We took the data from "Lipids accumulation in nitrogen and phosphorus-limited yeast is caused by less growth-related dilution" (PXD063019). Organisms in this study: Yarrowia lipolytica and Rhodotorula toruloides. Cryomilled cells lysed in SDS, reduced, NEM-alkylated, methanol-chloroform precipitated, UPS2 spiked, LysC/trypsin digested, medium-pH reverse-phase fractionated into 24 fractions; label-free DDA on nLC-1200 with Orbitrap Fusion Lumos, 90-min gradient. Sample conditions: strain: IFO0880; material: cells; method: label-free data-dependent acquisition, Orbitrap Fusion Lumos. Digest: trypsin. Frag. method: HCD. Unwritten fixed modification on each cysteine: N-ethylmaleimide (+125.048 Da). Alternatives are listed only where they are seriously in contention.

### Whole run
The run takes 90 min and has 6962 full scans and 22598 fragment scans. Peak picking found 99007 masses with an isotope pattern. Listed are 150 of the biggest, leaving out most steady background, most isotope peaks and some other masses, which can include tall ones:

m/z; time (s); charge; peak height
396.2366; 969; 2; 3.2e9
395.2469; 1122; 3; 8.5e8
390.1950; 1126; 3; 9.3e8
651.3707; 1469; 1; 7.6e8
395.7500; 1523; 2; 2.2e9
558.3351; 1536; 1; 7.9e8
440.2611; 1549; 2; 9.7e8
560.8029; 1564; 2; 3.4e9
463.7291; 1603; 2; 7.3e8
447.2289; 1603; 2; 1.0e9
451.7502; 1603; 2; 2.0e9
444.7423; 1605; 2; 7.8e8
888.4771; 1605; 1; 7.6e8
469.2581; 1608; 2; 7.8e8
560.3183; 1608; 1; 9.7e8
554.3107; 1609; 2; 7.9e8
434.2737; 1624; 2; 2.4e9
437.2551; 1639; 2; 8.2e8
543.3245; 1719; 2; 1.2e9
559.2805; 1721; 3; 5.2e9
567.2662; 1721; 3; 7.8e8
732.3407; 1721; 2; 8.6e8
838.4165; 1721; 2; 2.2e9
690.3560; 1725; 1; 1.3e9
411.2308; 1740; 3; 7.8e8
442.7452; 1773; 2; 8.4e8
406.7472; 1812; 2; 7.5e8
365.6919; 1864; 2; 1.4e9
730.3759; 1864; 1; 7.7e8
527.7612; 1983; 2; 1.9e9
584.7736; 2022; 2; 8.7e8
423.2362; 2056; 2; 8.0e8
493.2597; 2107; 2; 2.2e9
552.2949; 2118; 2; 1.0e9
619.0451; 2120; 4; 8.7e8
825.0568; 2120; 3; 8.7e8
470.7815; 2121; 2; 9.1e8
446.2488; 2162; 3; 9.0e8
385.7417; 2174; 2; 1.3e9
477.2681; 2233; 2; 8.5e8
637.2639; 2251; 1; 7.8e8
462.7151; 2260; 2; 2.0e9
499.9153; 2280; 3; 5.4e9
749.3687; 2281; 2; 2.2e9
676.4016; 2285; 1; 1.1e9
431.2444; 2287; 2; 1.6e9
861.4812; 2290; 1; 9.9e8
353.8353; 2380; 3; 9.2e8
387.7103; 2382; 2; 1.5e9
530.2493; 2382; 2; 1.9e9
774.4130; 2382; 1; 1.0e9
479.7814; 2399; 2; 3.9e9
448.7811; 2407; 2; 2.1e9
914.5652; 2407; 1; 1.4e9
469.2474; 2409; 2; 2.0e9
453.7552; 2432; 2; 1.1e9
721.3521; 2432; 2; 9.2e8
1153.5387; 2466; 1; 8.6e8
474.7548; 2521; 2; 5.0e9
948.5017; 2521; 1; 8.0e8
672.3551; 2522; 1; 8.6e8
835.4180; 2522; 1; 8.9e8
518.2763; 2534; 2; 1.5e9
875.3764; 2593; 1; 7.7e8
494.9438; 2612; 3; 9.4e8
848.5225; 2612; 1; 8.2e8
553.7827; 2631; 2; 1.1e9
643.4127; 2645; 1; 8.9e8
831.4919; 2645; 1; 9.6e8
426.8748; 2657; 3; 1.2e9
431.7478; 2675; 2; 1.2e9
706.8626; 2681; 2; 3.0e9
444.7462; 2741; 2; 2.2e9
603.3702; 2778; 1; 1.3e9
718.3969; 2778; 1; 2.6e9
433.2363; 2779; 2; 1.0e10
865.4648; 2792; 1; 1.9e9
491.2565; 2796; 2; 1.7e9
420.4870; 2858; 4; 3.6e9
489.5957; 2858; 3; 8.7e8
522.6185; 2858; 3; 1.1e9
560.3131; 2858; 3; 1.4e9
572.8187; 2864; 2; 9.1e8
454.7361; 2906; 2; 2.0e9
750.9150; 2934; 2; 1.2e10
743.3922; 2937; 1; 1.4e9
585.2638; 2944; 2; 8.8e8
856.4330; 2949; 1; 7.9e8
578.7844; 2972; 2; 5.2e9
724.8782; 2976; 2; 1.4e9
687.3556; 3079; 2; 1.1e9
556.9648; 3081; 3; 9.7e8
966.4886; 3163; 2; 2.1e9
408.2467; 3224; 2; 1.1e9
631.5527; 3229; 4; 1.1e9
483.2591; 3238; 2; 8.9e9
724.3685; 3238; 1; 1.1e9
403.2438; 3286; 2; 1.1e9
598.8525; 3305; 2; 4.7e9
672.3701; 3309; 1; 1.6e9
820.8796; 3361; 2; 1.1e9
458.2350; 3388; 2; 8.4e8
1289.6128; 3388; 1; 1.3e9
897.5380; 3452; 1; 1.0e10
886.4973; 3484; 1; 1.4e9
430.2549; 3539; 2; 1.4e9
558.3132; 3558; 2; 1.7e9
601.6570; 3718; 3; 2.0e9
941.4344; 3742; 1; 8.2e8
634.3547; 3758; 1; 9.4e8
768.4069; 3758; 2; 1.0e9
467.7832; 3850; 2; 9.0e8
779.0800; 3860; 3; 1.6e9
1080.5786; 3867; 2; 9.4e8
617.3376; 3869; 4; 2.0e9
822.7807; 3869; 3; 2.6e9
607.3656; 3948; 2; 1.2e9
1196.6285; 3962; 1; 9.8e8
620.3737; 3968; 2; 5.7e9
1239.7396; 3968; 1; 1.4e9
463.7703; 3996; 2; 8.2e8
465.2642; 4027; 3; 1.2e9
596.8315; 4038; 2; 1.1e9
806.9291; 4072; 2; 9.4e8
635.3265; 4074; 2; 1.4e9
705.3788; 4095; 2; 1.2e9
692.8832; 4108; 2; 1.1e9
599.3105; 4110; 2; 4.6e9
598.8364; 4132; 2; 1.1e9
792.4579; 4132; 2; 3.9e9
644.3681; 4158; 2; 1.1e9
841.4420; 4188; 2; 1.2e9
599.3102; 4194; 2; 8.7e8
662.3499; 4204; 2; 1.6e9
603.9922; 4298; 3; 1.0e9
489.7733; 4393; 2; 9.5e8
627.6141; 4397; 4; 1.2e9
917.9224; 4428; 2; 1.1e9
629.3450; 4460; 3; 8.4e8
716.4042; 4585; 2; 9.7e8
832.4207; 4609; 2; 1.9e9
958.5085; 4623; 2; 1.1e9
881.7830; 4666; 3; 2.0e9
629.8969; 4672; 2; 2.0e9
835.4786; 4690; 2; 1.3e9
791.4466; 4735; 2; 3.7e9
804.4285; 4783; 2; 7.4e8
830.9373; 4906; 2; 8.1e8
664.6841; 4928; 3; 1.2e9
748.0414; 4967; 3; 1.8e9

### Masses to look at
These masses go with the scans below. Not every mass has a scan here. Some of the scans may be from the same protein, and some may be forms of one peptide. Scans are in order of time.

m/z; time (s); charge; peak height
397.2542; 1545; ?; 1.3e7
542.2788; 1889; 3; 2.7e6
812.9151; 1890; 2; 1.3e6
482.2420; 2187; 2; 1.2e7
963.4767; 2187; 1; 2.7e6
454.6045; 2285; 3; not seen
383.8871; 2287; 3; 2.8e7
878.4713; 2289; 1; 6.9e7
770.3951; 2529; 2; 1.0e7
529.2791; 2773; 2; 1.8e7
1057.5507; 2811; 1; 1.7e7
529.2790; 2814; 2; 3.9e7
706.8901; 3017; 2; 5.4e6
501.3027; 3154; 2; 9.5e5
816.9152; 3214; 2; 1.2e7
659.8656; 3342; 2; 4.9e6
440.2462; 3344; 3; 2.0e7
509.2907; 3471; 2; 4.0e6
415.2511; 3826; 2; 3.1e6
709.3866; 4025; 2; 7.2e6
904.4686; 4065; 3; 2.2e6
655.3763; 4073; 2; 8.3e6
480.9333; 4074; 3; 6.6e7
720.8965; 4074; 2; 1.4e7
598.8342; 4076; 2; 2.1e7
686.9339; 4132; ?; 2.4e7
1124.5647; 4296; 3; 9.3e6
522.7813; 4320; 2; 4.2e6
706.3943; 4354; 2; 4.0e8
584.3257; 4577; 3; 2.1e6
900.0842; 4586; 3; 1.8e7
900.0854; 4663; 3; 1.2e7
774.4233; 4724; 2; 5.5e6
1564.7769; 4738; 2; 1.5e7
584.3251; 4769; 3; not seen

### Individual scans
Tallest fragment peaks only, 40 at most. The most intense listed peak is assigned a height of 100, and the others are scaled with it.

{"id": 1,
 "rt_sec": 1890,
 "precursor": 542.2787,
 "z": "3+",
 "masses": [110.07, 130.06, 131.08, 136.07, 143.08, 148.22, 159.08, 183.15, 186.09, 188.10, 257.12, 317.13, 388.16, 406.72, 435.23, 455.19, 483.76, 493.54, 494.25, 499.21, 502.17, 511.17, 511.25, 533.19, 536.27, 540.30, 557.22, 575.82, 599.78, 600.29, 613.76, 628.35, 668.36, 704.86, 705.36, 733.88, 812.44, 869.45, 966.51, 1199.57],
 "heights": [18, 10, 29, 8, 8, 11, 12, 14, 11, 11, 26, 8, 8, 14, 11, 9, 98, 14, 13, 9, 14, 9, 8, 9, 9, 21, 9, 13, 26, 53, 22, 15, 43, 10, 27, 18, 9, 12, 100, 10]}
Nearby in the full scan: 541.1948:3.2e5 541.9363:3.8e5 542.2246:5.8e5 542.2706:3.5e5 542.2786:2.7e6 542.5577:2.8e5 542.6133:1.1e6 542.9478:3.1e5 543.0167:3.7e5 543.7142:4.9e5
Annotated peaks:
628.35,y(5)
812.44,y(7) +PS
406.72,y(7)++
869.45,y(8) +G
435.23,y(8)++
966.51,y(9) +P
483.76,y(9)++
540.30,y(10)++ +L
575.82,y(11)++ +A
668.36,y(13)++ +GQ
733.88,y(14)++ +M
159.08,b(2) +SA
131.08,a(2)
186.09,int(GQ)
257.12,int(GQA)
317.13,int(MGQ)
388.16,int(AMGQ)
What it could be: {"SAMGQALPGPSPNNRK": "99%"}

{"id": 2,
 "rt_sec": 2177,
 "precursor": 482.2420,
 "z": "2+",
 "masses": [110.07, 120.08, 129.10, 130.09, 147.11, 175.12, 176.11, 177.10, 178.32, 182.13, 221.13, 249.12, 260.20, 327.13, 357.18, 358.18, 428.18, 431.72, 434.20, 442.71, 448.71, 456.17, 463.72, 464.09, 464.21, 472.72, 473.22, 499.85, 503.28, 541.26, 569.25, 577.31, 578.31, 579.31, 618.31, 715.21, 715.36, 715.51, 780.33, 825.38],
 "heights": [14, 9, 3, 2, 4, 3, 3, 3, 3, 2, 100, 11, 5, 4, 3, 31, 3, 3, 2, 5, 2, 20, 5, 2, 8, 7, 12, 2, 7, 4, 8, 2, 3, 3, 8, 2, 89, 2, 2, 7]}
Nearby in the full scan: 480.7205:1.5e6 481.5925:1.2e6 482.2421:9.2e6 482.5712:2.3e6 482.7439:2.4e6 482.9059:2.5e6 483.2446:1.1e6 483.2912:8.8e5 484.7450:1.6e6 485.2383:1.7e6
Annotated peaks:
147.11,y(1) +K
260.20,y(2) +I
503.28,y(4) +NE
618.31,y(5) +D
715.36,y(6) +P
358.18,y(6)++
431.72,y(7)++ +F
249.12,b(2) +TF
129.10,y(1)-H2O
130.09,y(1)-NH3
221.13,a(2)
327.13,int(PDN)
357.18,int(NEI)
456.17,int(PDNE)
569.25,int(PDNEI)
120.08,immonium F
What it could be: {"TFPDNEIK": "99%"}

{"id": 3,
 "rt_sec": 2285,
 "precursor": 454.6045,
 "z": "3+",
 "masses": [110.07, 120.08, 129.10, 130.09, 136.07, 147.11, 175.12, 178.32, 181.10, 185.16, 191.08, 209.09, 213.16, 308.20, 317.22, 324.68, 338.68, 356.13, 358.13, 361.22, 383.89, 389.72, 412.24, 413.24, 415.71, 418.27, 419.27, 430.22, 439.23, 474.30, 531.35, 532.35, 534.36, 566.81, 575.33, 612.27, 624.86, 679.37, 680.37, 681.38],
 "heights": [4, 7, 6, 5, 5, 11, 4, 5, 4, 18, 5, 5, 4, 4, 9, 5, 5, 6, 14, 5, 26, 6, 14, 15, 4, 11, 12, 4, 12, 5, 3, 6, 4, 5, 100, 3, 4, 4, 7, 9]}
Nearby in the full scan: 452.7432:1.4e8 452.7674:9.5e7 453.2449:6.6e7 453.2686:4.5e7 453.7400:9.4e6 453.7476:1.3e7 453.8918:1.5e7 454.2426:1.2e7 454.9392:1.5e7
Annotated peaks:
175.12,y(1) +R
361.22,y(3) +VS
474.30,y(4) +L
575.33,y(10)++
383.89,y(10)+++
624.86,y(11)++ +V
213.16,b(2) +LV
566.81,y(10)-NH3++
185.16,a(2)
110.07,immonium H
What it could be: {"LVPLRDGHLVSR": "90%"}

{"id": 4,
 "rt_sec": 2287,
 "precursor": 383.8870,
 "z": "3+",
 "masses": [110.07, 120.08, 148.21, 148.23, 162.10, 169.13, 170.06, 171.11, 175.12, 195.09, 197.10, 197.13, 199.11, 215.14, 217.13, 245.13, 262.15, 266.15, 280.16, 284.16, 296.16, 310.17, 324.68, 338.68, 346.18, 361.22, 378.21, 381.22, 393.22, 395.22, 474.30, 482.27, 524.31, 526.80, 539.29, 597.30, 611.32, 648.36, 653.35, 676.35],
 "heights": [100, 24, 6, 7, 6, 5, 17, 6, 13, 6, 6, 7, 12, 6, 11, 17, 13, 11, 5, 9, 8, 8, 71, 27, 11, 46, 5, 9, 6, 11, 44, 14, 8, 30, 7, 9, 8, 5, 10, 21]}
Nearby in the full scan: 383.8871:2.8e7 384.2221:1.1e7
Relative to scan 3, this peptide measures about 212.15 Da lighter. Recurring here: scan 3's y(1), y(3) and y(4).
Annotated peaks:
175.12,y(1) +R
262.15,y(2) +S
361.22,y(3) +V
474.30,y(4) +L
526.80,y(9)++
482.27,b(4)
539.29,b(5) +G
676.35,b(6) +H
338.68,b(6)++
395.22,b(7)++ +L
245.13,y(2)-NH3
648.36,a(6)
378.21,precursor-NH3+++
195.09,int(GH)
110.07,immonium H
What it could be: {"PLRDGHLVSR": "99%"}

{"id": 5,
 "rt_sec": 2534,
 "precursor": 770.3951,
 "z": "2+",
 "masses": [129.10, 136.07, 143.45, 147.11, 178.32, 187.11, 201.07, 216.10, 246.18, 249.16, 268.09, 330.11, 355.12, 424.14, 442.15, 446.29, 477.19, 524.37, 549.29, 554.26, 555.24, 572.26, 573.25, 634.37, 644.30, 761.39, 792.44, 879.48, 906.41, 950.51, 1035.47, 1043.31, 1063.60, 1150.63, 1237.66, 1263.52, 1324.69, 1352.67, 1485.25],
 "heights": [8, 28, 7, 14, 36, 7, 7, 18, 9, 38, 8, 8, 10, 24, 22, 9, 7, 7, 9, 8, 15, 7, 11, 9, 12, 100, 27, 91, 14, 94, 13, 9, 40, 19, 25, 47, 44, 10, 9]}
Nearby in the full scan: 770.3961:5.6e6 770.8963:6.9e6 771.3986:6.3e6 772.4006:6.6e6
Annotated peaks:
147.11,y(1) +K
246.18,y(2) +V
446.29,y(4) +SL
634.37,y(6) +ST
792.44,y(8) +SA
879.48,y(9) +S
950.51,y(10) +A
1063.60,y(11) +L
1150.63,y(12) +S
1237.66,y(13) +S
1324.69,y(14) +S
216.10,b(2) +QS
477.19,b(5) +SSS
906.41,b(10)
129.10,y(1)-H2O
572.26,b(6)-H2O
573.25,b(6)-NH3
644.30,b(7)-NH3
761.39,precursor-H2O++
What it could be: {"QSSSSLASSASTSLVK": "99%"}

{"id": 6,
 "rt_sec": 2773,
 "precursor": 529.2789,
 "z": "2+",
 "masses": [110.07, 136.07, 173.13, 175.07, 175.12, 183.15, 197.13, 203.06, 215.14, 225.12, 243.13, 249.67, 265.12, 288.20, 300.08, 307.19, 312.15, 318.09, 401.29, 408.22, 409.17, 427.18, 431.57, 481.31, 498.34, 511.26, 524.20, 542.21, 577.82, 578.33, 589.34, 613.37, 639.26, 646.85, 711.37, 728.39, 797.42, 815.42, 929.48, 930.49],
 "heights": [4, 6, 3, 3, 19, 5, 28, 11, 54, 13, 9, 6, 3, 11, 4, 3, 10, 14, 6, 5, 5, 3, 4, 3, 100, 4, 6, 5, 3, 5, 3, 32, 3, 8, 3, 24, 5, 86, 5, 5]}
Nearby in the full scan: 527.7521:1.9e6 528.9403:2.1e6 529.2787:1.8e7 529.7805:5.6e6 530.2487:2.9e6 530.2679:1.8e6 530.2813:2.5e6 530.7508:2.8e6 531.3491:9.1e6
Annotated peaks:
175.12,y(1) +R
288.20,y(2) +I
401.29,y(3) +I
498.34,y(4) +P
249.67,y(4)++
613.37,y(5) +D
307.19,y(5)++
728.39,y(6) +D
815.42,y(7) +S
408.22,y(7)++
243.13,b(2) +EL
481.31,y(4)-NH3
711.37,y(6)-NH3
797.42,y(7)-H2O
225.12,b(2)-H2O
312.15,b(3)-H2O
427.18,b(4)-H2O
542.21,b(5)-H2O
639.26,b(6)-H2O
215.14,a(2)
175.07,int(SD-CO)
203.06,int(SD)
300.08,int(SDD-H2O)
318.09,int(SDD)
What it could be: {"ELSDDPIIR": "99%"}

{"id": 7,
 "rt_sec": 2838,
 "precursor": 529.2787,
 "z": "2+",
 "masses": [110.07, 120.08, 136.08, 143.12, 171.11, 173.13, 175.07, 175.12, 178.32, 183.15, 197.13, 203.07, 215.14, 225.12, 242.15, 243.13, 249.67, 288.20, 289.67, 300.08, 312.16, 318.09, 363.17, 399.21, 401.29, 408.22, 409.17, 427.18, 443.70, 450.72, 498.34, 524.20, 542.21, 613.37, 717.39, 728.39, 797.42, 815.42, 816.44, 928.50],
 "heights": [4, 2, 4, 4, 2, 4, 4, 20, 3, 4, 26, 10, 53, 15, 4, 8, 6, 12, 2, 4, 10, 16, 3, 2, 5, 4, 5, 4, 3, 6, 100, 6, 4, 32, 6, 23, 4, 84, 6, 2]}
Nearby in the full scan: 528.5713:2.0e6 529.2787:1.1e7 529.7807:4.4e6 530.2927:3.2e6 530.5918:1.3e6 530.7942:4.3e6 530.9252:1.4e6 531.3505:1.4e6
The same precursor as scan 6. Recurring here: scan 6's y(2), y(3), y(4), y(4)++, y(5), y(6), y(7) and y(7)++.
Annotated peaks:
175.12,y(1) +R
288.20,y(2) +I
401.29,y(3) +I
498.34,y(4) +P
249.67,y(4)++
613.37,y(5) +D
728.39,y(6) +D
815.42,y(7) +S
408.22,y(7)++
928.50,y(8) +L
243.13,b(2) +EL
797.42,y(7)-H2O
399.21,y(7)-H2O++
225.12,b(2)-H2O
312.16,b(3)-H2O
427.18,b(4)-H2O
542.21,b(5)-H2O
215.14,a(2)
175.07,int(SD-CO)
203.07,int(SD)
300.08,int(SDD-H2O)
318.09,int(SDD)
What it could be: {"ELSDDPIIR": "99%"}

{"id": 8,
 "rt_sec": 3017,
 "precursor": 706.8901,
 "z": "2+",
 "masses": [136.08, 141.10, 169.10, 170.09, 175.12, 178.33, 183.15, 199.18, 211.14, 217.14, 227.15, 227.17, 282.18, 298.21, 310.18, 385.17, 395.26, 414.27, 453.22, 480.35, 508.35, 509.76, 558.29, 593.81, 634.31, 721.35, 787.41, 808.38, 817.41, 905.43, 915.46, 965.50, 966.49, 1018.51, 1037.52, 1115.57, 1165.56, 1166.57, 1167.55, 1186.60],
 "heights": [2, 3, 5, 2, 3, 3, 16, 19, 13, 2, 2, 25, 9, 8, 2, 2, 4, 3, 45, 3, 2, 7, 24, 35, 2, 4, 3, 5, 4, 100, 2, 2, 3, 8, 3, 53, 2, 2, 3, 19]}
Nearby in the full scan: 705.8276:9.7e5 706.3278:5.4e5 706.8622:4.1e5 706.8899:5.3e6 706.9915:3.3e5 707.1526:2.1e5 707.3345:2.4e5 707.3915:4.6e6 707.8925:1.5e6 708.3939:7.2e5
Annotated peaks:
175.12,y(1) +R
634.31,y(6)
721.35,y(7) +S
808.38,y(8) +S
905.43,y(9) +P
453.22,y(9)++
1018.51,y(10) +L
509.76,y(10)++
1115.57,y(11) +P
558.29,y(11)++
1186.60,y(12) +A
593.81,y(12)++
227.17,b(2) +LI
298.21,b(3) +A
395.26,b(4) +P
508.35,b(5) +L
199.18,a(2)
480.35,a(5)
141.10,int(AP-CO)
169.10,int(AP)
183.15,int(PL-CO)
211.14,int(PL)
282.18,int(IAP)
What it could be: {"LIAPLPSSSSSTPR": "99%"}

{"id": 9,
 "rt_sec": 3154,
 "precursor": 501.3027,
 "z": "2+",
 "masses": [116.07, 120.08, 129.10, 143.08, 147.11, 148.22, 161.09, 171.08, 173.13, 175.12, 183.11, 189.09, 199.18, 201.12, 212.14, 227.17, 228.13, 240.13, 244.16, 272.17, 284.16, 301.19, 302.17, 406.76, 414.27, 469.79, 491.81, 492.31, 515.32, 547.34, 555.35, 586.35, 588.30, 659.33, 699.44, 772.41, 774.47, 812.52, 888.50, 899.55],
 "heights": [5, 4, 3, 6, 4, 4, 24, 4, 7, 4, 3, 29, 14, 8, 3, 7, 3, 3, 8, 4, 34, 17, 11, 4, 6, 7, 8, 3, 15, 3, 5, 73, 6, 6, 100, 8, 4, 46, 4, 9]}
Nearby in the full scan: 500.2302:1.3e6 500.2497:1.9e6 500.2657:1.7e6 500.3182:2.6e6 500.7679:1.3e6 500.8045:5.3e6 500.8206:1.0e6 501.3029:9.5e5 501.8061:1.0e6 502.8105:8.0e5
Annotated peaks:
147.11,y(1) +K
244.16,y(2) +P
301.19,y(3) +G
414.27,y(4) +I
515.32,y(5) +T
586.35,y(6) +A
699.44,y(7) +I
812.52,y(8) +I
406.76,y(8)++
899.55,y(9) +S
189.09,b(2) +TS
302.17,b(3) +I
129.10,y(1)-H2O
171.08,b(2)-H2O
284.16,b(3)-H2O
161.09,a(2)
173.13,int(SI-CO)
183.11,int(SI-H2O)
199.18,int(II-CO)
201.12,int(SI)
227.17,int(II)
What it could be: {"TSIIATIGPK selected as M+1": "90%"}

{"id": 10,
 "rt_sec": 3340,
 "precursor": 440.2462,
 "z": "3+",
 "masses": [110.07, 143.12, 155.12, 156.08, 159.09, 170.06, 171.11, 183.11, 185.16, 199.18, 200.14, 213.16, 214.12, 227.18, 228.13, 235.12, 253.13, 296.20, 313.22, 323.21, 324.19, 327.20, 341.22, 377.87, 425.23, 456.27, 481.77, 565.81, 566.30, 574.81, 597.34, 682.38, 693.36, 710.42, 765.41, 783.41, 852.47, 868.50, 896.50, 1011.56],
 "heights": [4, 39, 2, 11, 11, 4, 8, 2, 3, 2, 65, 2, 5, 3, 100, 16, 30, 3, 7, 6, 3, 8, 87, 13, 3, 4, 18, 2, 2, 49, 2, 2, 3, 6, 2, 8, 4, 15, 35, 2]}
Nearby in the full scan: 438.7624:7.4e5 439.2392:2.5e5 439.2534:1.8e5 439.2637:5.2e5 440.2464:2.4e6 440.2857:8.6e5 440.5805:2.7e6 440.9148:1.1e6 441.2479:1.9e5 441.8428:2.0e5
Annotated peaks:
156.08,y(1) +H
253.13,y(2) +P
693.36,y(6)
425.23,y(7)++ +R
481.77,y(8)++ +L
574.81,y(9)++ +W
171.11,b(2) +AV
852.47,b(7)
235.12,y(2)-H2O
565.81,y(9)-H2O++
566.30,y(9)-NH3++
143.12,a(2)
456.27,int(WLR)
110.07,immonium H
159.09,immonium W
What it could be: {"AVWLRPETLPH": "99%"}

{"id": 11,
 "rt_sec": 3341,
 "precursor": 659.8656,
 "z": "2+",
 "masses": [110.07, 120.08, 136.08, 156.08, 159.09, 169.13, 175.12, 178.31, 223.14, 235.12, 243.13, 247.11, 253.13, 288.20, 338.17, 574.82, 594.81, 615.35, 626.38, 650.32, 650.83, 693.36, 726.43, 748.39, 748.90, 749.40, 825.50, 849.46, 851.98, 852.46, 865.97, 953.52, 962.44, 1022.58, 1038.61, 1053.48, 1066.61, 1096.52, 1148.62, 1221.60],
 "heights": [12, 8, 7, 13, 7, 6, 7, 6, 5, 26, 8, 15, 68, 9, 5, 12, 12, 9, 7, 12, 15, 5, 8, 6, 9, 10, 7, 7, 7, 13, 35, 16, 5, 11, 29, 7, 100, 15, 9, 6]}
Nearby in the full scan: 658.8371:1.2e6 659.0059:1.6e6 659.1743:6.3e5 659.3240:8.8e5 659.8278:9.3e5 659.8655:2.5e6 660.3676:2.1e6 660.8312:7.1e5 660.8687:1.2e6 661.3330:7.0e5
Same neutral mass as scan 10, at another charge and at about the same time. Shared peaks include scan 10's y(1), y(2), y(6) and y(9)++.
Annotated peaks:
156.08,y(1) +H
253.13,y(2) +P
693.36,y(6)
849.46,y(7) +R
1148.62,y(9) +WL
574.82,y(9)++
626.38,b(5)
953.52,b(8) +PET
1066.61,b(9) +L
235.12,y(2)-H2O
615.35,y(10)-H2O++
1038.61,a(9)
110.07,immonium H
159.09,immonium W
What it could be: {"AVWLRPETLPH": "99%"}

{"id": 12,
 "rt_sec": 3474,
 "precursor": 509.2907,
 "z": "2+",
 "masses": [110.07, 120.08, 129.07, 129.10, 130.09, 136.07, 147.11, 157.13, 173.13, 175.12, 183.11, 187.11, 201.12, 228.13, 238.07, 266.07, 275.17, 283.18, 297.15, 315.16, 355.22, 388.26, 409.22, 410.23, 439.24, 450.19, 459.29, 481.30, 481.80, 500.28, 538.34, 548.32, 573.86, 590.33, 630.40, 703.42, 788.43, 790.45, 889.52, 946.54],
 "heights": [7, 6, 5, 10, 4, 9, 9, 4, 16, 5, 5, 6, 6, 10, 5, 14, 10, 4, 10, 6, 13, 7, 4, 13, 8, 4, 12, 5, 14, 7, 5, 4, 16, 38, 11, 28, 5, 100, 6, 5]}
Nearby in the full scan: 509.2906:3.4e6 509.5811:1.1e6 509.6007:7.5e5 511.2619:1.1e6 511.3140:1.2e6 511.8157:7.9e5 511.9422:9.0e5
Annotated peaks:
147.11,y(1) +K
275.17,y(3) +GA
388.26,y(4) +L
459.29,y(5) +A
590.33,y(6) +M
703.42,y(7) +I
790.45,y(8) +S
889.52,y(9) +V
946.54,y(10) +G
129.07,b(2) +AG
228.13,b(3) +V
315.16,b(4) +S
129.10,y(1)-H2O
130.09,y(1)-NH3
201.12,y(2)-NH3
297.15,b(4)-H2O
500.28,precursor-H2O++
187.11,int(VS)
What it could be: {"AGVSIMALGAK": "99%"}

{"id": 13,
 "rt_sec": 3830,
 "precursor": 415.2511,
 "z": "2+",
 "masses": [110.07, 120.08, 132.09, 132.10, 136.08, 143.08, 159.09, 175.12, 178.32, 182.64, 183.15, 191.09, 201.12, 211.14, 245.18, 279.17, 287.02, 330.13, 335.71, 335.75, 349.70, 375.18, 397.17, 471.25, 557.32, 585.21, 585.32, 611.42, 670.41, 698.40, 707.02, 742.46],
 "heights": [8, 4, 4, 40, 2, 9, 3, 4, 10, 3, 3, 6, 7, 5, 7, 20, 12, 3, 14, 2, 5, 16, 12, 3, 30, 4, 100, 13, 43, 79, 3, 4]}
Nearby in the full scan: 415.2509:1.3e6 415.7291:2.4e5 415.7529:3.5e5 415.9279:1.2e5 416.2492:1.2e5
Annotated peaks:
132.10,y(1) +L
245.18,y(2) +L
611.42,y(5) +RPL
742.46,y(6) +M
375.18,b(3) +SMR
585.32,b(5) +PL
698.40,b(6) +L
349.70,b(6)++
191.09,a(2)
557.32,a(5)
670.41,a(6)
183.15,int(PL-CO)
211.14,int(PL)
What it could be: {"SMRPLLL": "98%"}

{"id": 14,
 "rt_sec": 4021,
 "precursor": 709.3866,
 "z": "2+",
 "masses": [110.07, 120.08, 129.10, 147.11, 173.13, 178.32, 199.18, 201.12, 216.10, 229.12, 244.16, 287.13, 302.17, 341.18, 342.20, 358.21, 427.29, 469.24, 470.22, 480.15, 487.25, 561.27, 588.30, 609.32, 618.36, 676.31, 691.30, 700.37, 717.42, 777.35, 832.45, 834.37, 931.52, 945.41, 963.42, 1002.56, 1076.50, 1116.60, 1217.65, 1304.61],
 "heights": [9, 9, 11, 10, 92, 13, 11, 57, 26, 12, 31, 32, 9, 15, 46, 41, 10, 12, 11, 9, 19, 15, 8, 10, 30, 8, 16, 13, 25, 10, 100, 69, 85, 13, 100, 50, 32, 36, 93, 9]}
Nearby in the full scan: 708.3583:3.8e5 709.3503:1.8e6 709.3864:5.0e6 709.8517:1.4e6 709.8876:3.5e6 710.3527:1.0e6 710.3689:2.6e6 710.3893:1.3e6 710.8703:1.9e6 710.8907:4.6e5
Annotated peaks:
147.11,y(1) +K
244.16,y(2) +P
358.21,y(3) +N
618.36,y(5) +FI
717.42,y(6) +V
832.45,y(7) +D
931.52,y(8) +V
1002.56,y(9) +A
1116.60,y(10) +N
1217.65,y(11) +T
201.12,b(2) +TV
302.17,b(3) +T
487.25,b(5) +NA
129.10,y(1)-H2O
341.18,y(3)-NH3
469.24,b(5)-H2O
470.22,b(5)-NH3
173.13,a(2)
216.10,int(TN)
287.13,int(TNA)
120.08,immonium F
What it could be: {"TVTNAVDVFINPK": "99%"}
Another precursor seems to contribute: LDLIEGTDAWER (2+), giving b(2) 229.12, b(3) 342.20, y(4) 561.27, y(5) 676.31, y(6) 777.35, y(7) 834.37, y(8) 963.42, y(9) 1076.50, y(11) 1304.61

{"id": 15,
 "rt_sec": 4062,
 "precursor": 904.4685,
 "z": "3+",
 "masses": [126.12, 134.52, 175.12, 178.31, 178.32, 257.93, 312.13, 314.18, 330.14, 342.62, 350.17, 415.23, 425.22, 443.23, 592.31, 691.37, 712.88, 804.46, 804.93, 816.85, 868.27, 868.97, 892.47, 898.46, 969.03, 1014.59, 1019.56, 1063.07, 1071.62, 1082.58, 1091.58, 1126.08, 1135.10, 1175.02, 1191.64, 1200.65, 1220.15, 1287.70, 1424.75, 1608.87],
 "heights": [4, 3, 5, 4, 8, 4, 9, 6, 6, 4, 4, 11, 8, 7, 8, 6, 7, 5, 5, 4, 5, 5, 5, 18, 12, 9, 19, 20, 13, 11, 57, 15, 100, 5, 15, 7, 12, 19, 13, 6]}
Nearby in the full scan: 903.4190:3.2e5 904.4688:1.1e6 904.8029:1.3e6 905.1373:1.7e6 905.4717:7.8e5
Annotated peaks:
175.12,y(1) +R
592.31,y(6)
691.37,y(7) +V
804.46,y(8) +L
1014.59,y(10) +PL
1071.62,y(11) +G
1200.65,y(12) +E
1287.70,y(13) +S
1424.75,y(14) +H
712.88,y(14)++
1608.87,y(16) +AL
804.93,y(16)++
868.97,y(17)++ +Q
969.03,y(19)++ +SI
1019.56,y(20)++ +T
1063.07,y(21)++ +S
1091.58,y(22)++ +G
1135.10,y(23)++ +S
1191.64,y(24)++ +L
1220.15,y(25)++ +G
330.14,b(5)
443.23,b(6) +L
1082.58,y(22)-H2O++
1126.08,y(23)-H2O++
312.13,b(5)-H2O
425.22,b(6)-H2O
415.23,a(6)
898.46,precursor-H2O+++
What it could be: {"TGGGGLSGSTSIQALHSEGPLLVAASTSR": "99%"}

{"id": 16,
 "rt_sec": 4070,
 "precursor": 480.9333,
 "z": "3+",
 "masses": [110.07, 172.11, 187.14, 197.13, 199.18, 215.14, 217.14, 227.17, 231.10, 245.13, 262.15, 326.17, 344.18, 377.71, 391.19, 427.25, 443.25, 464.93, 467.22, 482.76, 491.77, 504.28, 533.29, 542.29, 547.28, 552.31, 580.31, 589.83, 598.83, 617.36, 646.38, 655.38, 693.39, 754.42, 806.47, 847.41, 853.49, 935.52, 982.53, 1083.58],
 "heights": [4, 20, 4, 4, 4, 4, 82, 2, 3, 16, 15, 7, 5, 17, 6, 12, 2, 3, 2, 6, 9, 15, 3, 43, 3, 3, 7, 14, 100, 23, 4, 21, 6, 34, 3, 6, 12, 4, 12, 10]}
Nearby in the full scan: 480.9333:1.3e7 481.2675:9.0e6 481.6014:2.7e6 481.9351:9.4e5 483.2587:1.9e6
Annotated peaks:
262.15,y(2) +SR
391.19,y(3) +E
504.28,y(4) +L
617.36,y(5) +L
754.42,y(6) +H
377.71,y(6)++
853.49,y(7) +V
427.25,y(7)++
982.53,y(8) +E
491.77,y(8)++
1083.58,y(9) +T
542.29,y(9)++
598.83,y(10)++ +L
655.38,y(11)++ +I
245.13,b(2) +MI
482.76,y(8)-H2O++
533.29,y(9)-H2O++
589.83,y(10)-H2O++
217.14,a(2)
187.14,int(LT-CO)
197.13,int(LT-H2O)
199.18,int(IL-CO)
215.14,int(LT)
227.17,int(IL)
231.10,int(TE)
326.17,int(LTE-H2O)
344.18,int(LTE)
443.25,int(LTEV)
467.22,int(TEVH)
110.07,immonium H
What it could be: {"MILTEVHLLESR": "99%"}

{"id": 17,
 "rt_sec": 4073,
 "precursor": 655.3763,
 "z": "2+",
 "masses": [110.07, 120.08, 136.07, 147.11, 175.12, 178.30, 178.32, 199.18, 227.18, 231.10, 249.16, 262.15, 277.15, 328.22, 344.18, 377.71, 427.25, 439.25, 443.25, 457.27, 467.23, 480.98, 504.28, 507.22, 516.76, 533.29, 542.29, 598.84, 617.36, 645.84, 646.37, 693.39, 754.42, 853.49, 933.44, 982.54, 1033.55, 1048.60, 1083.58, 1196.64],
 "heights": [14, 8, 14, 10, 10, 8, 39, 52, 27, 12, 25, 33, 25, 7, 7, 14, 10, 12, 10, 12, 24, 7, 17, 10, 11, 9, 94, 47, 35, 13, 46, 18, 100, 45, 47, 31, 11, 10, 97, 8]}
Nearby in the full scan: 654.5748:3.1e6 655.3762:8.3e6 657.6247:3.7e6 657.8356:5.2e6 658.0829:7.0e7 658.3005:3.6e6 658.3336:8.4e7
Relative to scan 16, this peptide measures about 131.04 Da lighter. The two peak together, so the shorter may have broken off the longer in the ion source. Recurring here: scan 16's y(6), y(6)++, y(7), y(7)++, y(8), y(9), y(9)++ and y(10)++.
Annotated peaks:
175.12,y(1) +R
262.15,y(2) +S
504.28,y(4) +LE
617.36,y(5) +L
754.42,y(6) +H
377.71,y(6)++
853.49,y(7) +V
427.25,y(7)++
982.54,y(8) +E
1083.58,y(9) +T
542.29,y(9)++
598.84,y(10)++ +L
227.18,b(2) +IL
328.22,b(3) +T
457.27,b(4) +E
693.39,b(6) +VH
1048.60,b(9) +LLE
533.29,y(9)-H2O++
439.25,b(4)-H2O
199.18,a(2)
646.37,precursor-H2O++
231.10,int(TE)
344.18,int(LTE)
443.25,int(LTEV)
467.23,int(TEVH)
110.07,immonium H
What it could be: {"ILTEVHLLESR": "99%"}

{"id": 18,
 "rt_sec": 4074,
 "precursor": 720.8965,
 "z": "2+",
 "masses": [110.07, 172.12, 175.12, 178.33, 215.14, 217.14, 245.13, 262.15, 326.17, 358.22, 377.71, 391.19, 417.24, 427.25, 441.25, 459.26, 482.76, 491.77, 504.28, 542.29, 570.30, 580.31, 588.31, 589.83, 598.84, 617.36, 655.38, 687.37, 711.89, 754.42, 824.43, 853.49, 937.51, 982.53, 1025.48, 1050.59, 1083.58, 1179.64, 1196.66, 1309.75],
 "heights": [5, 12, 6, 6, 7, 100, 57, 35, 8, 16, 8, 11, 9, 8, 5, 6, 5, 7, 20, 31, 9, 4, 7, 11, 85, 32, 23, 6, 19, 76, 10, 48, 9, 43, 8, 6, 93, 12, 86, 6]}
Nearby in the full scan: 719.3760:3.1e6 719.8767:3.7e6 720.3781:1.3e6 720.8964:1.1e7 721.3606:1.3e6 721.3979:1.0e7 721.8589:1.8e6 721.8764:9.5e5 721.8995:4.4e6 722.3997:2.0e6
Same neutral mass as scan 16, in a different charge state and at about the same time. The peaks in common include scan 16's y(7), y(7)++, y(8), y(8)++, y(9), y(9)++, y(10)++ and y(11)++.
Annotated peaks:
175.12,y(1) +R
262.15,y(2) +S
391.19,y(3) +E
504.28,y(4) +L
617.36,y(5) +L
754.42,y(6) +H
377.71,y(6)++
853.49,y(7) +V
427.25,y(7)++
982.53,y(8) +E
491.77,y(8)++
1083.58,y(9) +T
542.29,y(9)++
1196.66,y(10) +L
598.84,y(10)++
1309.75,y(11) +I
655.38,y(11)++
245.13,b(2) +MI
358.22,b(3) +L
459.26,b(4) +T
588.31,b(5) +E
687.37,b(6) +V
824.43,b(7) +H
937.51,b(8) +L
1050.59,b(9) +L
1179.64,b(10) +E
482.76,y(8)-H2O++
589.83,y(10)-H2O++
441.25,b(4)-H2O
570.30,b(5)-H2O
217.14,a(2)
711.89,precursor-H2O++
215.14,int(LT)
110.07,immonium H
What it could be: {"MILTEVHLLESR": "99%"}

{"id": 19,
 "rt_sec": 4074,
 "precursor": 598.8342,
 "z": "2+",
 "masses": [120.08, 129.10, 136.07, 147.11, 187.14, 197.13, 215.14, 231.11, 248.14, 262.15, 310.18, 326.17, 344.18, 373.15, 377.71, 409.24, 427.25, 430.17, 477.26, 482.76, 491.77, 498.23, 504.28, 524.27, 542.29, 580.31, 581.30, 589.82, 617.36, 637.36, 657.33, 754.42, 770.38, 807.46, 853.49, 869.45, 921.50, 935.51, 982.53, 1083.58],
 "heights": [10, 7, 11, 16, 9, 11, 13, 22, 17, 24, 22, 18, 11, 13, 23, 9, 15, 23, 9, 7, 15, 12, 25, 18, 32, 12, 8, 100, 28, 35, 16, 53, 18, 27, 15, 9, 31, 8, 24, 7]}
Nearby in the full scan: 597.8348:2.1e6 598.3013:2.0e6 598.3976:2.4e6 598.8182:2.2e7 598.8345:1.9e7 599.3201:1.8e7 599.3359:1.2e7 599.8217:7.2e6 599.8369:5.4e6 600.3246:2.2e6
Compared with scan 17, this peptide measures about 113.08 Da lighter. Recurring here: that scan's y(5), y(6), y(6)++, y(7), y(7)++, y(8), y(9) and y(9)++. Moved by the same mass: scan 17's b(3) to 215.14 (b(2) here), b(4) to 344.18 (b(3) here), b(6) to 580.31 (b(5) here), b(9) to 935.51 (b(8) here).
Annotated peaks:
262.15,y(2) +SR
504.28,y(4) +LE
617.36,y(5) +L
754.42,y(6) +H
377.71,y(6)++
853.49,y(7) +V
427.25,y(7)++
982.53,y(8) +E
491.77,y(8)++
1083.58,y(9) +T
542.29,y(9)++
215.14,b(2) +LT
344.18,b(3) +E
580.31,b(5) +VH
935.51,b(8) +LLE
482.76,y(8)-H2O++
197.13,b(2)-H2O
326.17,b(3)-H2O
187.14,a(2)
What it could be: {"LTEVHLLESR": "99%"}

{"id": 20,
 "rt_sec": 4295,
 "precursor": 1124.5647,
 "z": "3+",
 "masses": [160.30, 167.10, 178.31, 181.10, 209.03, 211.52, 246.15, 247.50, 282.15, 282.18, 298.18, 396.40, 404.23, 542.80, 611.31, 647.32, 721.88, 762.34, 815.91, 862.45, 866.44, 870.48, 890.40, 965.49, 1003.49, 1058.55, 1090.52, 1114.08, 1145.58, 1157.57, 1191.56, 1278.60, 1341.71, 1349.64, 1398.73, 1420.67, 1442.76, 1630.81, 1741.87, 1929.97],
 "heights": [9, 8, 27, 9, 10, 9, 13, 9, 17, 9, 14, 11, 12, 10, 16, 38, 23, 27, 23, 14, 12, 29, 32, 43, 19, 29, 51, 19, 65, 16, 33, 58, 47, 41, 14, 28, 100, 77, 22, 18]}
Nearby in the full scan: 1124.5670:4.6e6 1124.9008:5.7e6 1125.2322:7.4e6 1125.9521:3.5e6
Annotated peaks:
246.15,y(2) +AR
404.23,y(4) +GT
647.32,y(7) +GGE
762.34,y(8) +D
890.40,y(9) +Q
1003.49,y(10) +L
1090.52,y(11) +S
1191.56,y(12) +T
1278.60,y(13) +S
1349.64,y(14) +A
1420.67,y(15) +A
1630.81,y(17) +PL
815.91,y(17)++
866.44,y(18)++ +T
1929.97,y(20) +PT
965.49,y(20)++
1114.08,y(23)++ +PVT
1157.57,y(24)++ +S
870.48,b(8)
1058.55,b(10) +GM
1145.58,b(11) +S
1341.71,b(13) +PV
1442.76,b(14) +T
721.88,b(14)++
1741.87,b(17) +PTT
862.45,b(17)-H2O++
298.18,int(PVT)
What it could be: {"SRSQLNLAGMSPVTPTTPLAASTSLQDGGEGTAR": "99%"}

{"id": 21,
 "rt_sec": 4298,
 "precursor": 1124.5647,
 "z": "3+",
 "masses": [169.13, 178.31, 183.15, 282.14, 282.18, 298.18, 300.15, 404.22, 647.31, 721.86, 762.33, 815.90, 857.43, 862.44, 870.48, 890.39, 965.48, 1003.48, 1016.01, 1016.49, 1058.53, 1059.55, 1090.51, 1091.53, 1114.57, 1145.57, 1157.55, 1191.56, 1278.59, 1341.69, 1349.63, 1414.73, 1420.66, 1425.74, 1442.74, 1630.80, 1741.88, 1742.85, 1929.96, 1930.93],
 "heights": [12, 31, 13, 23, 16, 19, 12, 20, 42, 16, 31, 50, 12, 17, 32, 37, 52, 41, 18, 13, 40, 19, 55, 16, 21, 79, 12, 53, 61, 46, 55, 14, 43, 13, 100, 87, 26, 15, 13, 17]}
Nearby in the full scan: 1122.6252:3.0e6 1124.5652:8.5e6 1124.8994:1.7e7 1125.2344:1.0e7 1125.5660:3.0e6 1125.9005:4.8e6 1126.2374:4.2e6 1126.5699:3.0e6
Same precursor as scan 20 and at about the same time. Recurring here: that scan's y(12), y(13), y(14), y(15), y(17), y(17)++, y(20) and y(20)++.
Annotated peaks:
404.22,y(4)
647.31,y(7) +GGE
762.33,y(8) +D
890.39,y(9) +Q
1003.48,y(10) +L
1090.51,y(11) +S
1191.56,y(12) +T
1278.59,y(13) +S
1349.63,y(14) +A
1420.66,y(15) +A
1630.80,y(17) +PL
815.90,y(17)++
1929.96,y(20) +PTT
965.48,y(20)++
1016.01,y(21)++ +T
870.48,b(8)
1058.53,b(10) +GM
1145.57,b(11) +S
1341.69,b(13) +PV
1442.74,b(14) +T
1741.88,b(17) +PTT
862.44,b(17)-H2O++
1414.73,a(14)
282.14,int(TPT-H2O)
282.18,int(PLA)
298.18,int(PVT)
300.15,int(TPT)
What it could be: {"SRSQLNLAGMSPVTPTTPLAASTSLQDGGEGTAR": "90%"}

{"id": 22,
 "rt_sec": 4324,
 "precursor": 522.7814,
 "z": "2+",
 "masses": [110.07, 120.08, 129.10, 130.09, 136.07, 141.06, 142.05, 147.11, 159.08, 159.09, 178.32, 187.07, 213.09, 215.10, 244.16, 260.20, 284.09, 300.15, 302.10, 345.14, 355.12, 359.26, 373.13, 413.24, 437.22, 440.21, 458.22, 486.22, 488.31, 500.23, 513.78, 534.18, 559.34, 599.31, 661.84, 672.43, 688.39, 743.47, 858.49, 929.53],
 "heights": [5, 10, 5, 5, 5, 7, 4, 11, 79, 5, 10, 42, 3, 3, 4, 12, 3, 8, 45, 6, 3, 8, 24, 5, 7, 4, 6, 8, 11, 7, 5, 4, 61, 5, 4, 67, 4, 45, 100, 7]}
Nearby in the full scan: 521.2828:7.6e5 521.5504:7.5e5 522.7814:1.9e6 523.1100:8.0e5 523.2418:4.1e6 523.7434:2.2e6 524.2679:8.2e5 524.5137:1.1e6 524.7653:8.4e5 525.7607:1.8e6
Annotated peaks:
147.11,y(1) +K
260.20,y(2) +L
359.26,y(3) +V
488.31,y(4) +E
559.34,y(5) +A
672.43,y(6) +L
743.47,y(7) +A
858.49,y(8) +D
929.53,y(9) +A
187.07,b(2) +N[+0.9840]A
302.10,b(3) +D
373.13,b(4) +A
486.22,b(5) +L
129.10,y(1)-H2O
130.09,y(1)-NH3
284.09,b(3)-H2O
355.12,b(4)-H2O
159.08,a(2)
345.14,a(4)
458.22,a(5)
513.78,precursor-H2O++
300.15,int(DAL)
413.24,int(LAEV)
What it could be: {"N[+0.9840]ADALAEVLK": "99%"}

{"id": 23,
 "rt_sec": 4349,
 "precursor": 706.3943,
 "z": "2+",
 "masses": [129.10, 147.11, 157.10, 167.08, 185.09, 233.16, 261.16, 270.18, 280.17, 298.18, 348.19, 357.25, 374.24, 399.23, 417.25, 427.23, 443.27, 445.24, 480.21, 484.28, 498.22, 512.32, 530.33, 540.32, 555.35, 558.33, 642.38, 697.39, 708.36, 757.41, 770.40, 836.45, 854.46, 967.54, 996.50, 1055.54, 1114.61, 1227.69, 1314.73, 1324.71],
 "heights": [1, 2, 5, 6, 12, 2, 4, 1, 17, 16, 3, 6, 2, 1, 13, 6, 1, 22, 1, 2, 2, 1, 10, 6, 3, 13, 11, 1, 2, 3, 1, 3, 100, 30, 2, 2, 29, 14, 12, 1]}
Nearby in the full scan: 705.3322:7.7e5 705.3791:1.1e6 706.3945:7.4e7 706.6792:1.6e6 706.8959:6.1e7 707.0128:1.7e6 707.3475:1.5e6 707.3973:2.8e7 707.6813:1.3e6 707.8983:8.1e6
Annotated peaks:
147.11,y(1) +K
357.25,y(3) +PI
555.35,y(5) +PT
642.38,y(6) +S
757.41,y(7) +D
854.46,y(8) +P
967.54,y(9) +L
484.28,y(9)++
1114.61,y(10) +F
1227.69,y(11) +L
1314.73,y(12) +S
185.09,b(2) +PS
298.18,b(3) +L
445.24,b(4) +F
558.33,b(5) +L
770.40,b(7) +PD
1055.54,b(10) +SPT
129.10,y(1)-H2O
836.45,y(8)-H2O
167.08,b(2)-H2O
280.17,b(3)-H2O
427.23,b(4)-H2O
540.32,b(5)-H2O
157.10,a(2)
270.18,a(3)
417.25,a(4)
530.33,a(5)
697.39,precursor-H2O++
233.16,int(LF-CO)
261.16,int(LF)
348.19,int(SLF)
374.24,int(LFL)
498.22,int(PDSPT)
What it could be: {"PSLFLPDSPTPIK": "80%", "PSLFLPDSPTPLK": "20%"}
The sequence fits with Ile and with Leu.

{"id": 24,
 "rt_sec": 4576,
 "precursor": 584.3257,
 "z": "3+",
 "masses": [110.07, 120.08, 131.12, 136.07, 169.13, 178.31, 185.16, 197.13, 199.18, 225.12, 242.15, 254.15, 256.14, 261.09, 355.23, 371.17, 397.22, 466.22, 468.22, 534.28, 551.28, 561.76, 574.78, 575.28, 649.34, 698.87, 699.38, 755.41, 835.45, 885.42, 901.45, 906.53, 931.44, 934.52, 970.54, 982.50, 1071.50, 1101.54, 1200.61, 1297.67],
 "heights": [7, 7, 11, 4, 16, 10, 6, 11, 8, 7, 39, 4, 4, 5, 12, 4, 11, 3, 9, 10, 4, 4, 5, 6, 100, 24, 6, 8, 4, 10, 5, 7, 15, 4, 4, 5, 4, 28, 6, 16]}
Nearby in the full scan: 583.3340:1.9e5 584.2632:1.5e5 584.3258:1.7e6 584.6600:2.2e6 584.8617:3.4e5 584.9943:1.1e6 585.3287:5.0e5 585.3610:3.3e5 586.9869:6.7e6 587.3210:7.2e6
Annotated peaks:
397.22,y(3) +PH[+15.9949]K
534.28,y(4) +H
931.44,y(7) +SYF
466.22,y(7)++
1101.54,y(9) +GL
551.28,y(9)++
1200.61,y(10) +V
1297.67,y(11) +P
649.34,y(11)++
698.87,y(12)++ +V
755.41,y(13)++ +I
242.15,b(2) +LQ
355.23,b(3) +I
225.12,b(2)-NH3
169.13,int(VP-CO)
197.13,int(VP)
254.15,int(PVG)
110.07,immonium H
120.08,immonium F
136.07,immonium Y
What it could be: {"LQIVPVGLSYFHPH[+15.9949]K": "65%", "LQIVPVGLSYFHP[+15.9949]HK": "5%", "anything else": "30%"}
Same sequence; the site is what is uncertain.

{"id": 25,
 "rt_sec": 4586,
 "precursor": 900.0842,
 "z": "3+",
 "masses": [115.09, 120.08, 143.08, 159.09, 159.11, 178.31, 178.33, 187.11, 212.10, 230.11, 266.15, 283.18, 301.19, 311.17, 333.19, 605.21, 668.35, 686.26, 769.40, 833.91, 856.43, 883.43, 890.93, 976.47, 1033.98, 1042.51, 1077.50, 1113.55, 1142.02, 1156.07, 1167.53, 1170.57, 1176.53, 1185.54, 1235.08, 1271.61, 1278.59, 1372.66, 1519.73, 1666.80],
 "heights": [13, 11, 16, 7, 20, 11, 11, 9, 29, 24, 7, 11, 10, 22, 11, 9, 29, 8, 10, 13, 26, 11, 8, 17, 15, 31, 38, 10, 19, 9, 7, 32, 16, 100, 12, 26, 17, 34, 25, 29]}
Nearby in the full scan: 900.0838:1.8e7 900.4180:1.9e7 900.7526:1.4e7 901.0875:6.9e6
Annotated peaks:
333.19,y(2) +WK
668.35,y(5) +PTH
769.40,y(6) +T
856.43,y(7) +S
1042.51,y(8) +W
1113.55,y(9) +A
1170.57,y(10) +G
1271.61,y(11) +T
1372.66,y(12) +T
1519.73,y(13) +F
1666.80,y(14) +F
833.91,y(14)++
883.43,y(15)++ +V
976.47,y(17)++ +GE
1033.98,y(18)++ +D
1077.50,y(19)++ +S
1142.02,y(20)++ +E
1185.54,y(21)++ +S
1235.08,y(22)++ +V
1278.59,y(23)++ +S
143.08,b(2) +AA
230.11,b(3) +S
1176.53,y(21)-H2O++
212.10,b(3)-H2O
311.17,b(4)-H2O
115.09,a(2)
159.11,int(SV-CO)
187.11,int(SV)
120.08,immonium F
159.09,immonium W
What it could be: {"AASVSESDGEVFFTTGAWSTPTHWK": "99%"}

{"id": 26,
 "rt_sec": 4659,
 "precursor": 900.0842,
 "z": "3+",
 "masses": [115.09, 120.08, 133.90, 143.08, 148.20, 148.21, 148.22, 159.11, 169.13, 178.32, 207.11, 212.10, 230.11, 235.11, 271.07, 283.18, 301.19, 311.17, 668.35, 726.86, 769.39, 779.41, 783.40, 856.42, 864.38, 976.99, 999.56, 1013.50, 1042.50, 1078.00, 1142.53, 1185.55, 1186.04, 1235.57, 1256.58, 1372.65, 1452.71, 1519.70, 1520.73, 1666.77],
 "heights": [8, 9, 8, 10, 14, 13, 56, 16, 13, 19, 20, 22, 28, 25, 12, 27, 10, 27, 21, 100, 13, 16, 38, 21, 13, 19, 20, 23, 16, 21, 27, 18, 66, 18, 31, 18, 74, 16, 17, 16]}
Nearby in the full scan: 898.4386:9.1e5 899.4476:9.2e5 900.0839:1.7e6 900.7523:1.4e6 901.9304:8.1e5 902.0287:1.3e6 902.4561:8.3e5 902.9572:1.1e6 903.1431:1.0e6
The same precursor as scan 25. Recurring here: scan 25's y(5), y(6), y(7), y(8), y(12), y(13), y(14) and y(21)++.
Annotated peaks:
668.35,y(5)
769.39,y(6) +T
856.42,y(7) +S
1042.50,y(8) +W
1372.65,y(12)
1519.70,y(13) +F
1666.77,y(14) +F
1185.55,y(21)++
143.08,b(2) +AA
230.11,b(3) +S
212.10,b(3)-H2O
311.17,b(4)-H2O
115.09,a(2)
120.08,immonium F
What it could be: {"AASVSESDGEVFFTTGAWSTPTHWK": "90%"}

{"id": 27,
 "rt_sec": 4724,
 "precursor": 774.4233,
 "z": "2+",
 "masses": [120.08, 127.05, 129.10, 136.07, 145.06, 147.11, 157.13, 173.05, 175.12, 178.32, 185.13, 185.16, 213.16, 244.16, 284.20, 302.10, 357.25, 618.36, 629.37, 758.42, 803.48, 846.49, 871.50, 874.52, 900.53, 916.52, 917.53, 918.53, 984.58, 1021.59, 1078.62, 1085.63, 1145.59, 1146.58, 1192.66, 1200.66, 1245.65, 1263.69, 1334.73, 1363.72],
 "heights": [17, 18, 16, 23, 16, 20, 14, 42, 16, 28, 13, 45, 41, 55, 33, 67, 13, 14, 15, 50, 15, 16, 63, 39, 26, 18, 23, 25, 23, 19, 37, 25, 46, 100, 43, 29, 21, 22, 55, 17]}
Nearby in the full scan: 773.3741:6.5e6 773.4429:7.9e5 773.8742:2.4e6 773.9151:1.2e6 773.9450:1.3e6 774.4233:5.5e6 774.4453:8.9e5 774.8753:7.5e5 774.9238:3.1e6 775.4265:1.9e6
Annotated peaks:
175.12,y(1) +R
629.37,y(5)
758.42,y(6) +E
871.50,y(7) +L
984.58,y(8) +L
1085.63,y(9) +T
1200.66,y(10) +D
1363.72,y(11) +Y
185.13,b(2) +AL
157.13,a(2)
136.07,immonium Y
What it could be: {"ALYDTLLEQNLVR": "99%"}

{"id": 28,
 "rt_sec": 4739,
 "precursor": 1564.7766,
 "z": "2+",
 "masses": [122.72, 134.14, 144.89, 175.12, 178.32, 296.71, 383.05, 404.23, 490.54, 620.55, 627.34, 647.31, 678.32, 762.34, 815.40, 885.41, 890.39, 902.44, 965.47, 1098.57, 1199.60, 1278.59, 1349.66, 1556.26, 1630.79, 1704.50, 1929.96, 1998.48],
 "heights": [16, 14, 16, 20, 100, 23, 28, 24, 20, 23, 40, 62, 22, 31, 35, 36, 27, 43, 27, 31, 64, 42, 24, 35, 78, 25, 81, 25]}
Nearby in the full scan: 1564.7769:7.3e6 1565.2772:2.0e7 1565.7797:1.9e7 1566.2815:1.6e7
Against scan 20, this peptide measures about 243.13 Da lighter. Shared peaks include that scan's y(4), y(7), y(8), y(9), y(13), y(17), y(20) and y(20)++. Shifted by that mass: that scan's b(8) to 627.34 (b(6) here), b(10) to 815.40 (b(8) here), b(11) to 902.44 (b(9) here), b(13) to 1098.57 (b(11) here).
Annotated peaks:
175.12,y(1) +R
404.23,y(4) +GTA
647.31,y(7) +GGE
762.34,y(8) +D
890.39,y(9) +Q
1278.59,y(13)
1630.79,y(17)
1929.96,y(20) +PTT
965.47,y(20)++
627.34,b(6)
815.40,b(8) +GM
902.44,b(9) +S
1098.57,b(11) +PV
1199.60,b(12) +T
885.41,b(9)-NH3
1556.26,precursor-NH3++
What it could be: {"SQLNLAGMSPVTPTTPLAASTSLQDGGEGTAR": "90%"}

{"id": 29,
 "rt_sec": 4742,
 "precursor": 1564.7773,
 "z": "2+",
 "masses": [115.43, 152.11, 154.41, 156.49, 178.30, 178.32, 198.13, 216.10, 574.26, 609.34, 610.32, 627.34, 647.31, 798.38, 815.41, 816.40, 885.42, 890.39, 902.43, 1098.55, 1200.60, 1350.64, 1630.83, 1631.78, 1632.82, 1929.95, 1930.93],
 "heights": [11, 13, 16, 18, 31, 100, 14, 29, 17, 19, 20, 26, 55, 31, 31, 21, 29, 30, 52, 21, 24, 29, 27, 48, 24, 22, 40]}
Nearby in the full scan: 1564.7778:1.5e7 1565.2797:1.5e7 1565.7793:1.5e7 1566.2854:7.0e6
The same precursor as scan 28 and at about the same time. Recurring here: that scan's b(6), b(8), b(9), b(11), y(7), y(9) and y(20).
Annotated peaks:
647.31,y(7)
890.39,y(9) +QD
1929.95,y(20)
216.10,b(2) +SQ
627.34,b(6)
815.41,b(8) +GM
902.43,b(9) +S
1098.55,b(11) +PV
609.34,b(6)-H2O
610.32,b(6)-NH3
798.38,b(8)-NH3
885.42,b(9)-NH3
What it could be: {"SQLNLAGMSPVTPTTPLAASTSLQDGGEGTAR": "90%"}

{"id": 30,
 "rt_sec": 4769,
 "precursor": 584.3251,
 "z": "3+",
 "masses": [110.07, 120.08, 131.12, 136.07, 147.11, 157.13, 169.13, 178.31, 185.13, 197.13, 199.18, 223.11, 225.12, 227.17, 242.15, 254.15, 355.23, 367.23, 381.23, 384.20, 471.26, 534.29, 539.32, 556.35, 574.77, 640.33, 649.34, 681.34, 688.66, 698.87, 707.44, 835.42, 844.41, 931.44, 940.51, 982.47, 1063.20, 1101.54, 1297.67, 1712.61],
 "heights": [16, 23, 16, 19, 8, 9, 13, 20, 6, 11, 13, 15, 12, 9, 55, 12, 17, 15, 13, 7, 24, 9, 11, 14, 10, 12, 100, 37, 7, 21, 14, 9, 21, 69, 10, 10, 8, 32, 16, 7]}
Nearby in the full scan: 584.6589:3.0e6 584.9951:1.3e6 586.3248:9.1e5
Annotated peaks:
147.11,y(1) +K
381.23,y(3) +PH
534.29,y(4) +H[+15.9949]
681.34,y(5) +F
844.41,y(6) +Y
931.44,y(7) +S
1101.54,y(9) +GL
1297.67,y(11) +PV
649.34,y(11)++
698.87,y(12)++ +V
242.15,b(2) +LQ
355.23,b(3) +I
707.44,b(7)
640.33,y(11)-H2O++
225.12,b(2)-NH3
169.13,int(VP-CO)
197.13,int(VP)
254.15,int(PVG)
367.23,int(PVGL)
110.07,immonium H
120.08,immonium F
136.07,immonium Y
What it could be: {"LQIVPVGLSYFH[+15.9949]PHK": "75%", "anything else": "25%"}

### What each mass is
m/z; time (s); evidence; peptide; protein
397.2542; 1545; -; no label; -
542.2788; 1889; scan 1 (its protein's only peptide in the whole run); SAMGQALPGPSPNNRK; FGENESH: predicted gene_8.215 protein (A0A0K3CFK4) (rests on one peptide)
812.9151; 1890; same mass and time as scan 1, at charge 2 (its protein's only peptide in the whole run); SAMGQALPGPSPNNRK; FGENESH: predicted gene_8.215 protein (A0A0K3CFK4) (rests on one peptide)
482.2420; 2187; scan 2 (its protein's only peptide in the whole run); TFPDNEIK; SCD (rests on one peptide)
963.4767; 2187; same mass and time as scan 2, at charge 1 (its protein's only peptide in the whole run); TFPDNEIK; SCD (rests on one peptide)
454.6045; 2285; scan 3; LVPLRDGHLVSR; Prephenate dehydrogenase (A0A2T0A626)
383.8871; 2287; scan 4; PLRDGHLVSR; Prephenate dehydrogenase (A0A2T0A626)
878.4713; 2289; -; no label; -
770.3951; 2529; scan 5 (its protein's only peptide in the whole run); QSSSSLASSASTSLVK; Zinc finger Mcm10/DnaG-type domain-containing protein (A0A2S9ZZ15) (rests on one peptide)
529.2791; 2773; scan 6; ELSDDPIIR; BY PROTMAP: gi|647401714|emb|CDR48069.1| RHTO0S16e00606g1_1 [Rhodosporidium toruloides] (A0A0K3CGU6)
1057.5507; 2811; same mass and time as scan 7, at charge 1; ELSDDPIIR; BY PROTMAP: gi|647401714|emb|CDR48069.1| RHTO0S16e00606g1_1 [Rhodosporidium toruloides] (A0A0K3CGU6)
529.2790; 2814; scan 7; ELSDDPIIR; BY PROTMAP: gi|647401714|emb|CDR48069.1| RHTO0S16e00606g1_1 [Rhodosporidium toruloides] (A0A0K3CGU6)
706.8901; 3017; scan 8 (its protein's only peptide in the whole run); LIAPLPSSSSSTPR; Proteophosphoglycan ppg4 (A0A0K3CAX6) (rests on one peptide)
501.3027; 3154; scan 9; TSIIATIGPK selected as M+1; Pyruvate kinase (A0A0K3CAL1)
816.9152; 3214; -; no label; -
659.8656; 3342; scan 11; AVWLRPETLPH; Glutathione S-transferase (A0A0K3C7D6)
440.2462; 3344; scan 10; AVWLRPETLPH; Glutathione S-transferase (A0A0K3C7D6)
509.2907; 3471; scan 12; AGVSIMALGAK; Putative glycerol-3-phosphate O-acyltransferase (A0A0K3CHG4)
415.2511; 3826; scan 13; SMRPLLL; Putative glycerol-3-phosphate O-acyltransferase (A0A0K3CHG4)
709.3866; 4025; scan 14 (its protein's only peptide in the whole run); TVTNAVDVFINPK; RHTO0S18e01200g1_1 (A0A061BEX1) (rests on one peptide)
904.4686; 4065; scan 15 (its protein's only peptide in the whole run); TGGGGLSGSTSIQALHSEGPLLVAASTSR; RHTO0S06e01134g1_1 (A0A061AUP8) (rests on one peptide)
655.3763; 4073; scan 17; ILTEVHLLESR; BY PROTMAP: gi|647401714|emb|CDR48069.1| RHTO0S16e00606g1_1 [Rhodosporidium toruloides] (A0A0K3CGU6)
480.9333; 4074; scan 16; MILTEVHLLESR; BY PROTMAP: gi|647401714|emb|CDR48069.1| RHTO0S16e00606g1_1 [Rhodosporidium toruloides] (A0A0K3CGU6)
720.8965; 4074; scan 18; MILTEVHLLESR; BY PROTMAP: gi|647401714|emb|CDR48069.1| RHTO0S16e00606g1_1 [Rhodosporidium toruloides] (A0A0K3CGU6)
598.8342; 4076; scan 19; LTEVHLLESR; BY PROTMAP: gi|647401714|emb|CDR48069.1| RHTO0S16e00606g1_1 [Rhodosporidium toruloides] (A0A0K3CGU6)
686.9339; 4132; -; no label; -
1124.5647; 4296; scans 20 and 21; SRSQLNLAGMSPVTPTTPLAASTSLQDGGEGTAR; Putative glycerol-3-phosphate O-acyltransferase (A0A0K3CHG4)
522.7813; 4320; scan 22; N[+0.9840]ADALAEVLK; BY PROTMAP: gi|647401714|emb|CDR48069.1| RHTO0S16e00606g1_1 [Rhodosporidium toruloides] (A0A0K3CGU6)
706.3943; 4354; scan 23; PSLFLPDSPTPIK (I or L uncertain); Glutathione S-transferase (A0A0K3C7D6)
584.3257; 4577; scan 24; LQIVPVGLSYFHPH[+15.9949]K (uncertain); Putative glycerol-3-phosphate O-acyltransferase (A0A0K3CHG4), if the peptide is right
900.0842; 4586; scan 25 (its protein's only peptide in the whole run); AASVSESDGEVFFTTGAWSTPTHWK; type I protein arginine methyltransferase (A0A0K3CLV8) (rests on one peptide)
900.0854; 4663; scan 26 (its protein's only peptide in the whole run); AASVSESDGEVFFTTGAWSTPTHWK; type I protein arginine methyltransferase (A0A0K3CLV8) (rests on one peptide)
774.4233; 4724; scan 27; ALYDTLLEQNLVR; BY PROTMAP: gi|647401714|emb|CDR48069.1| RHTO0S16e00606g1_1 [Rhodosporidium toruloides] (A0A0K3CGU6)
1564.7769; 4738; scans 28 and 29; SQLNLAGMSPVTPTTPLAASTSLQDGGEGTAR; Putative glycerol-3-phosphate O-acyltransferase (A0A0K3CHG4)
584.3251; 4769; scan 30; LQIVPVGLSYFH[+15.9949]PHK (uncertain); Putative glycerol-3-phosphate O-acyltransferase (A0A0K3CHG4), if the peptide is right

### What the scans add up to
- Scans 3 and 4: 2 peptides of Prephenate dehydrogenase (AAT19DRAFT_16225, A0A2T0A626). These scans cover residues 80-91 of its 463 residues.
- Scans 6, 7, 16, 17, 18, 19, 22 and 27: 6 peptides of BY PROTMAP: gi|647401714|emb|CDR48069.1| RHTO0S16e00606g1_1 [Rhodosporidium toruloides] (FGENESH: predicted gene_9.131, A0A0K3CGU6). These scans cover residues 62-71, 164-175, 311-319 and 324-336 of its 422 residues.
- Scans 10, 11 and 23: 2 peptides of Glutathione S-transferase (FGENESH: predicted gene_1.453, A0A0K3C7D6). These scans cover residues 91-103 and 231-241 of its 267 residues.
- Scans 12, 13, 20, 21, 28 and 29: 4 peptides of Putative glycerol-3-phosphate O-acyltransferase (FGENESH: predicted gene_7.308, A0A0K3CHG4). These scans cover residues 400-410, 691-697 and 861-894 of its 906 residues. Scans 24 and 30 may belong here too.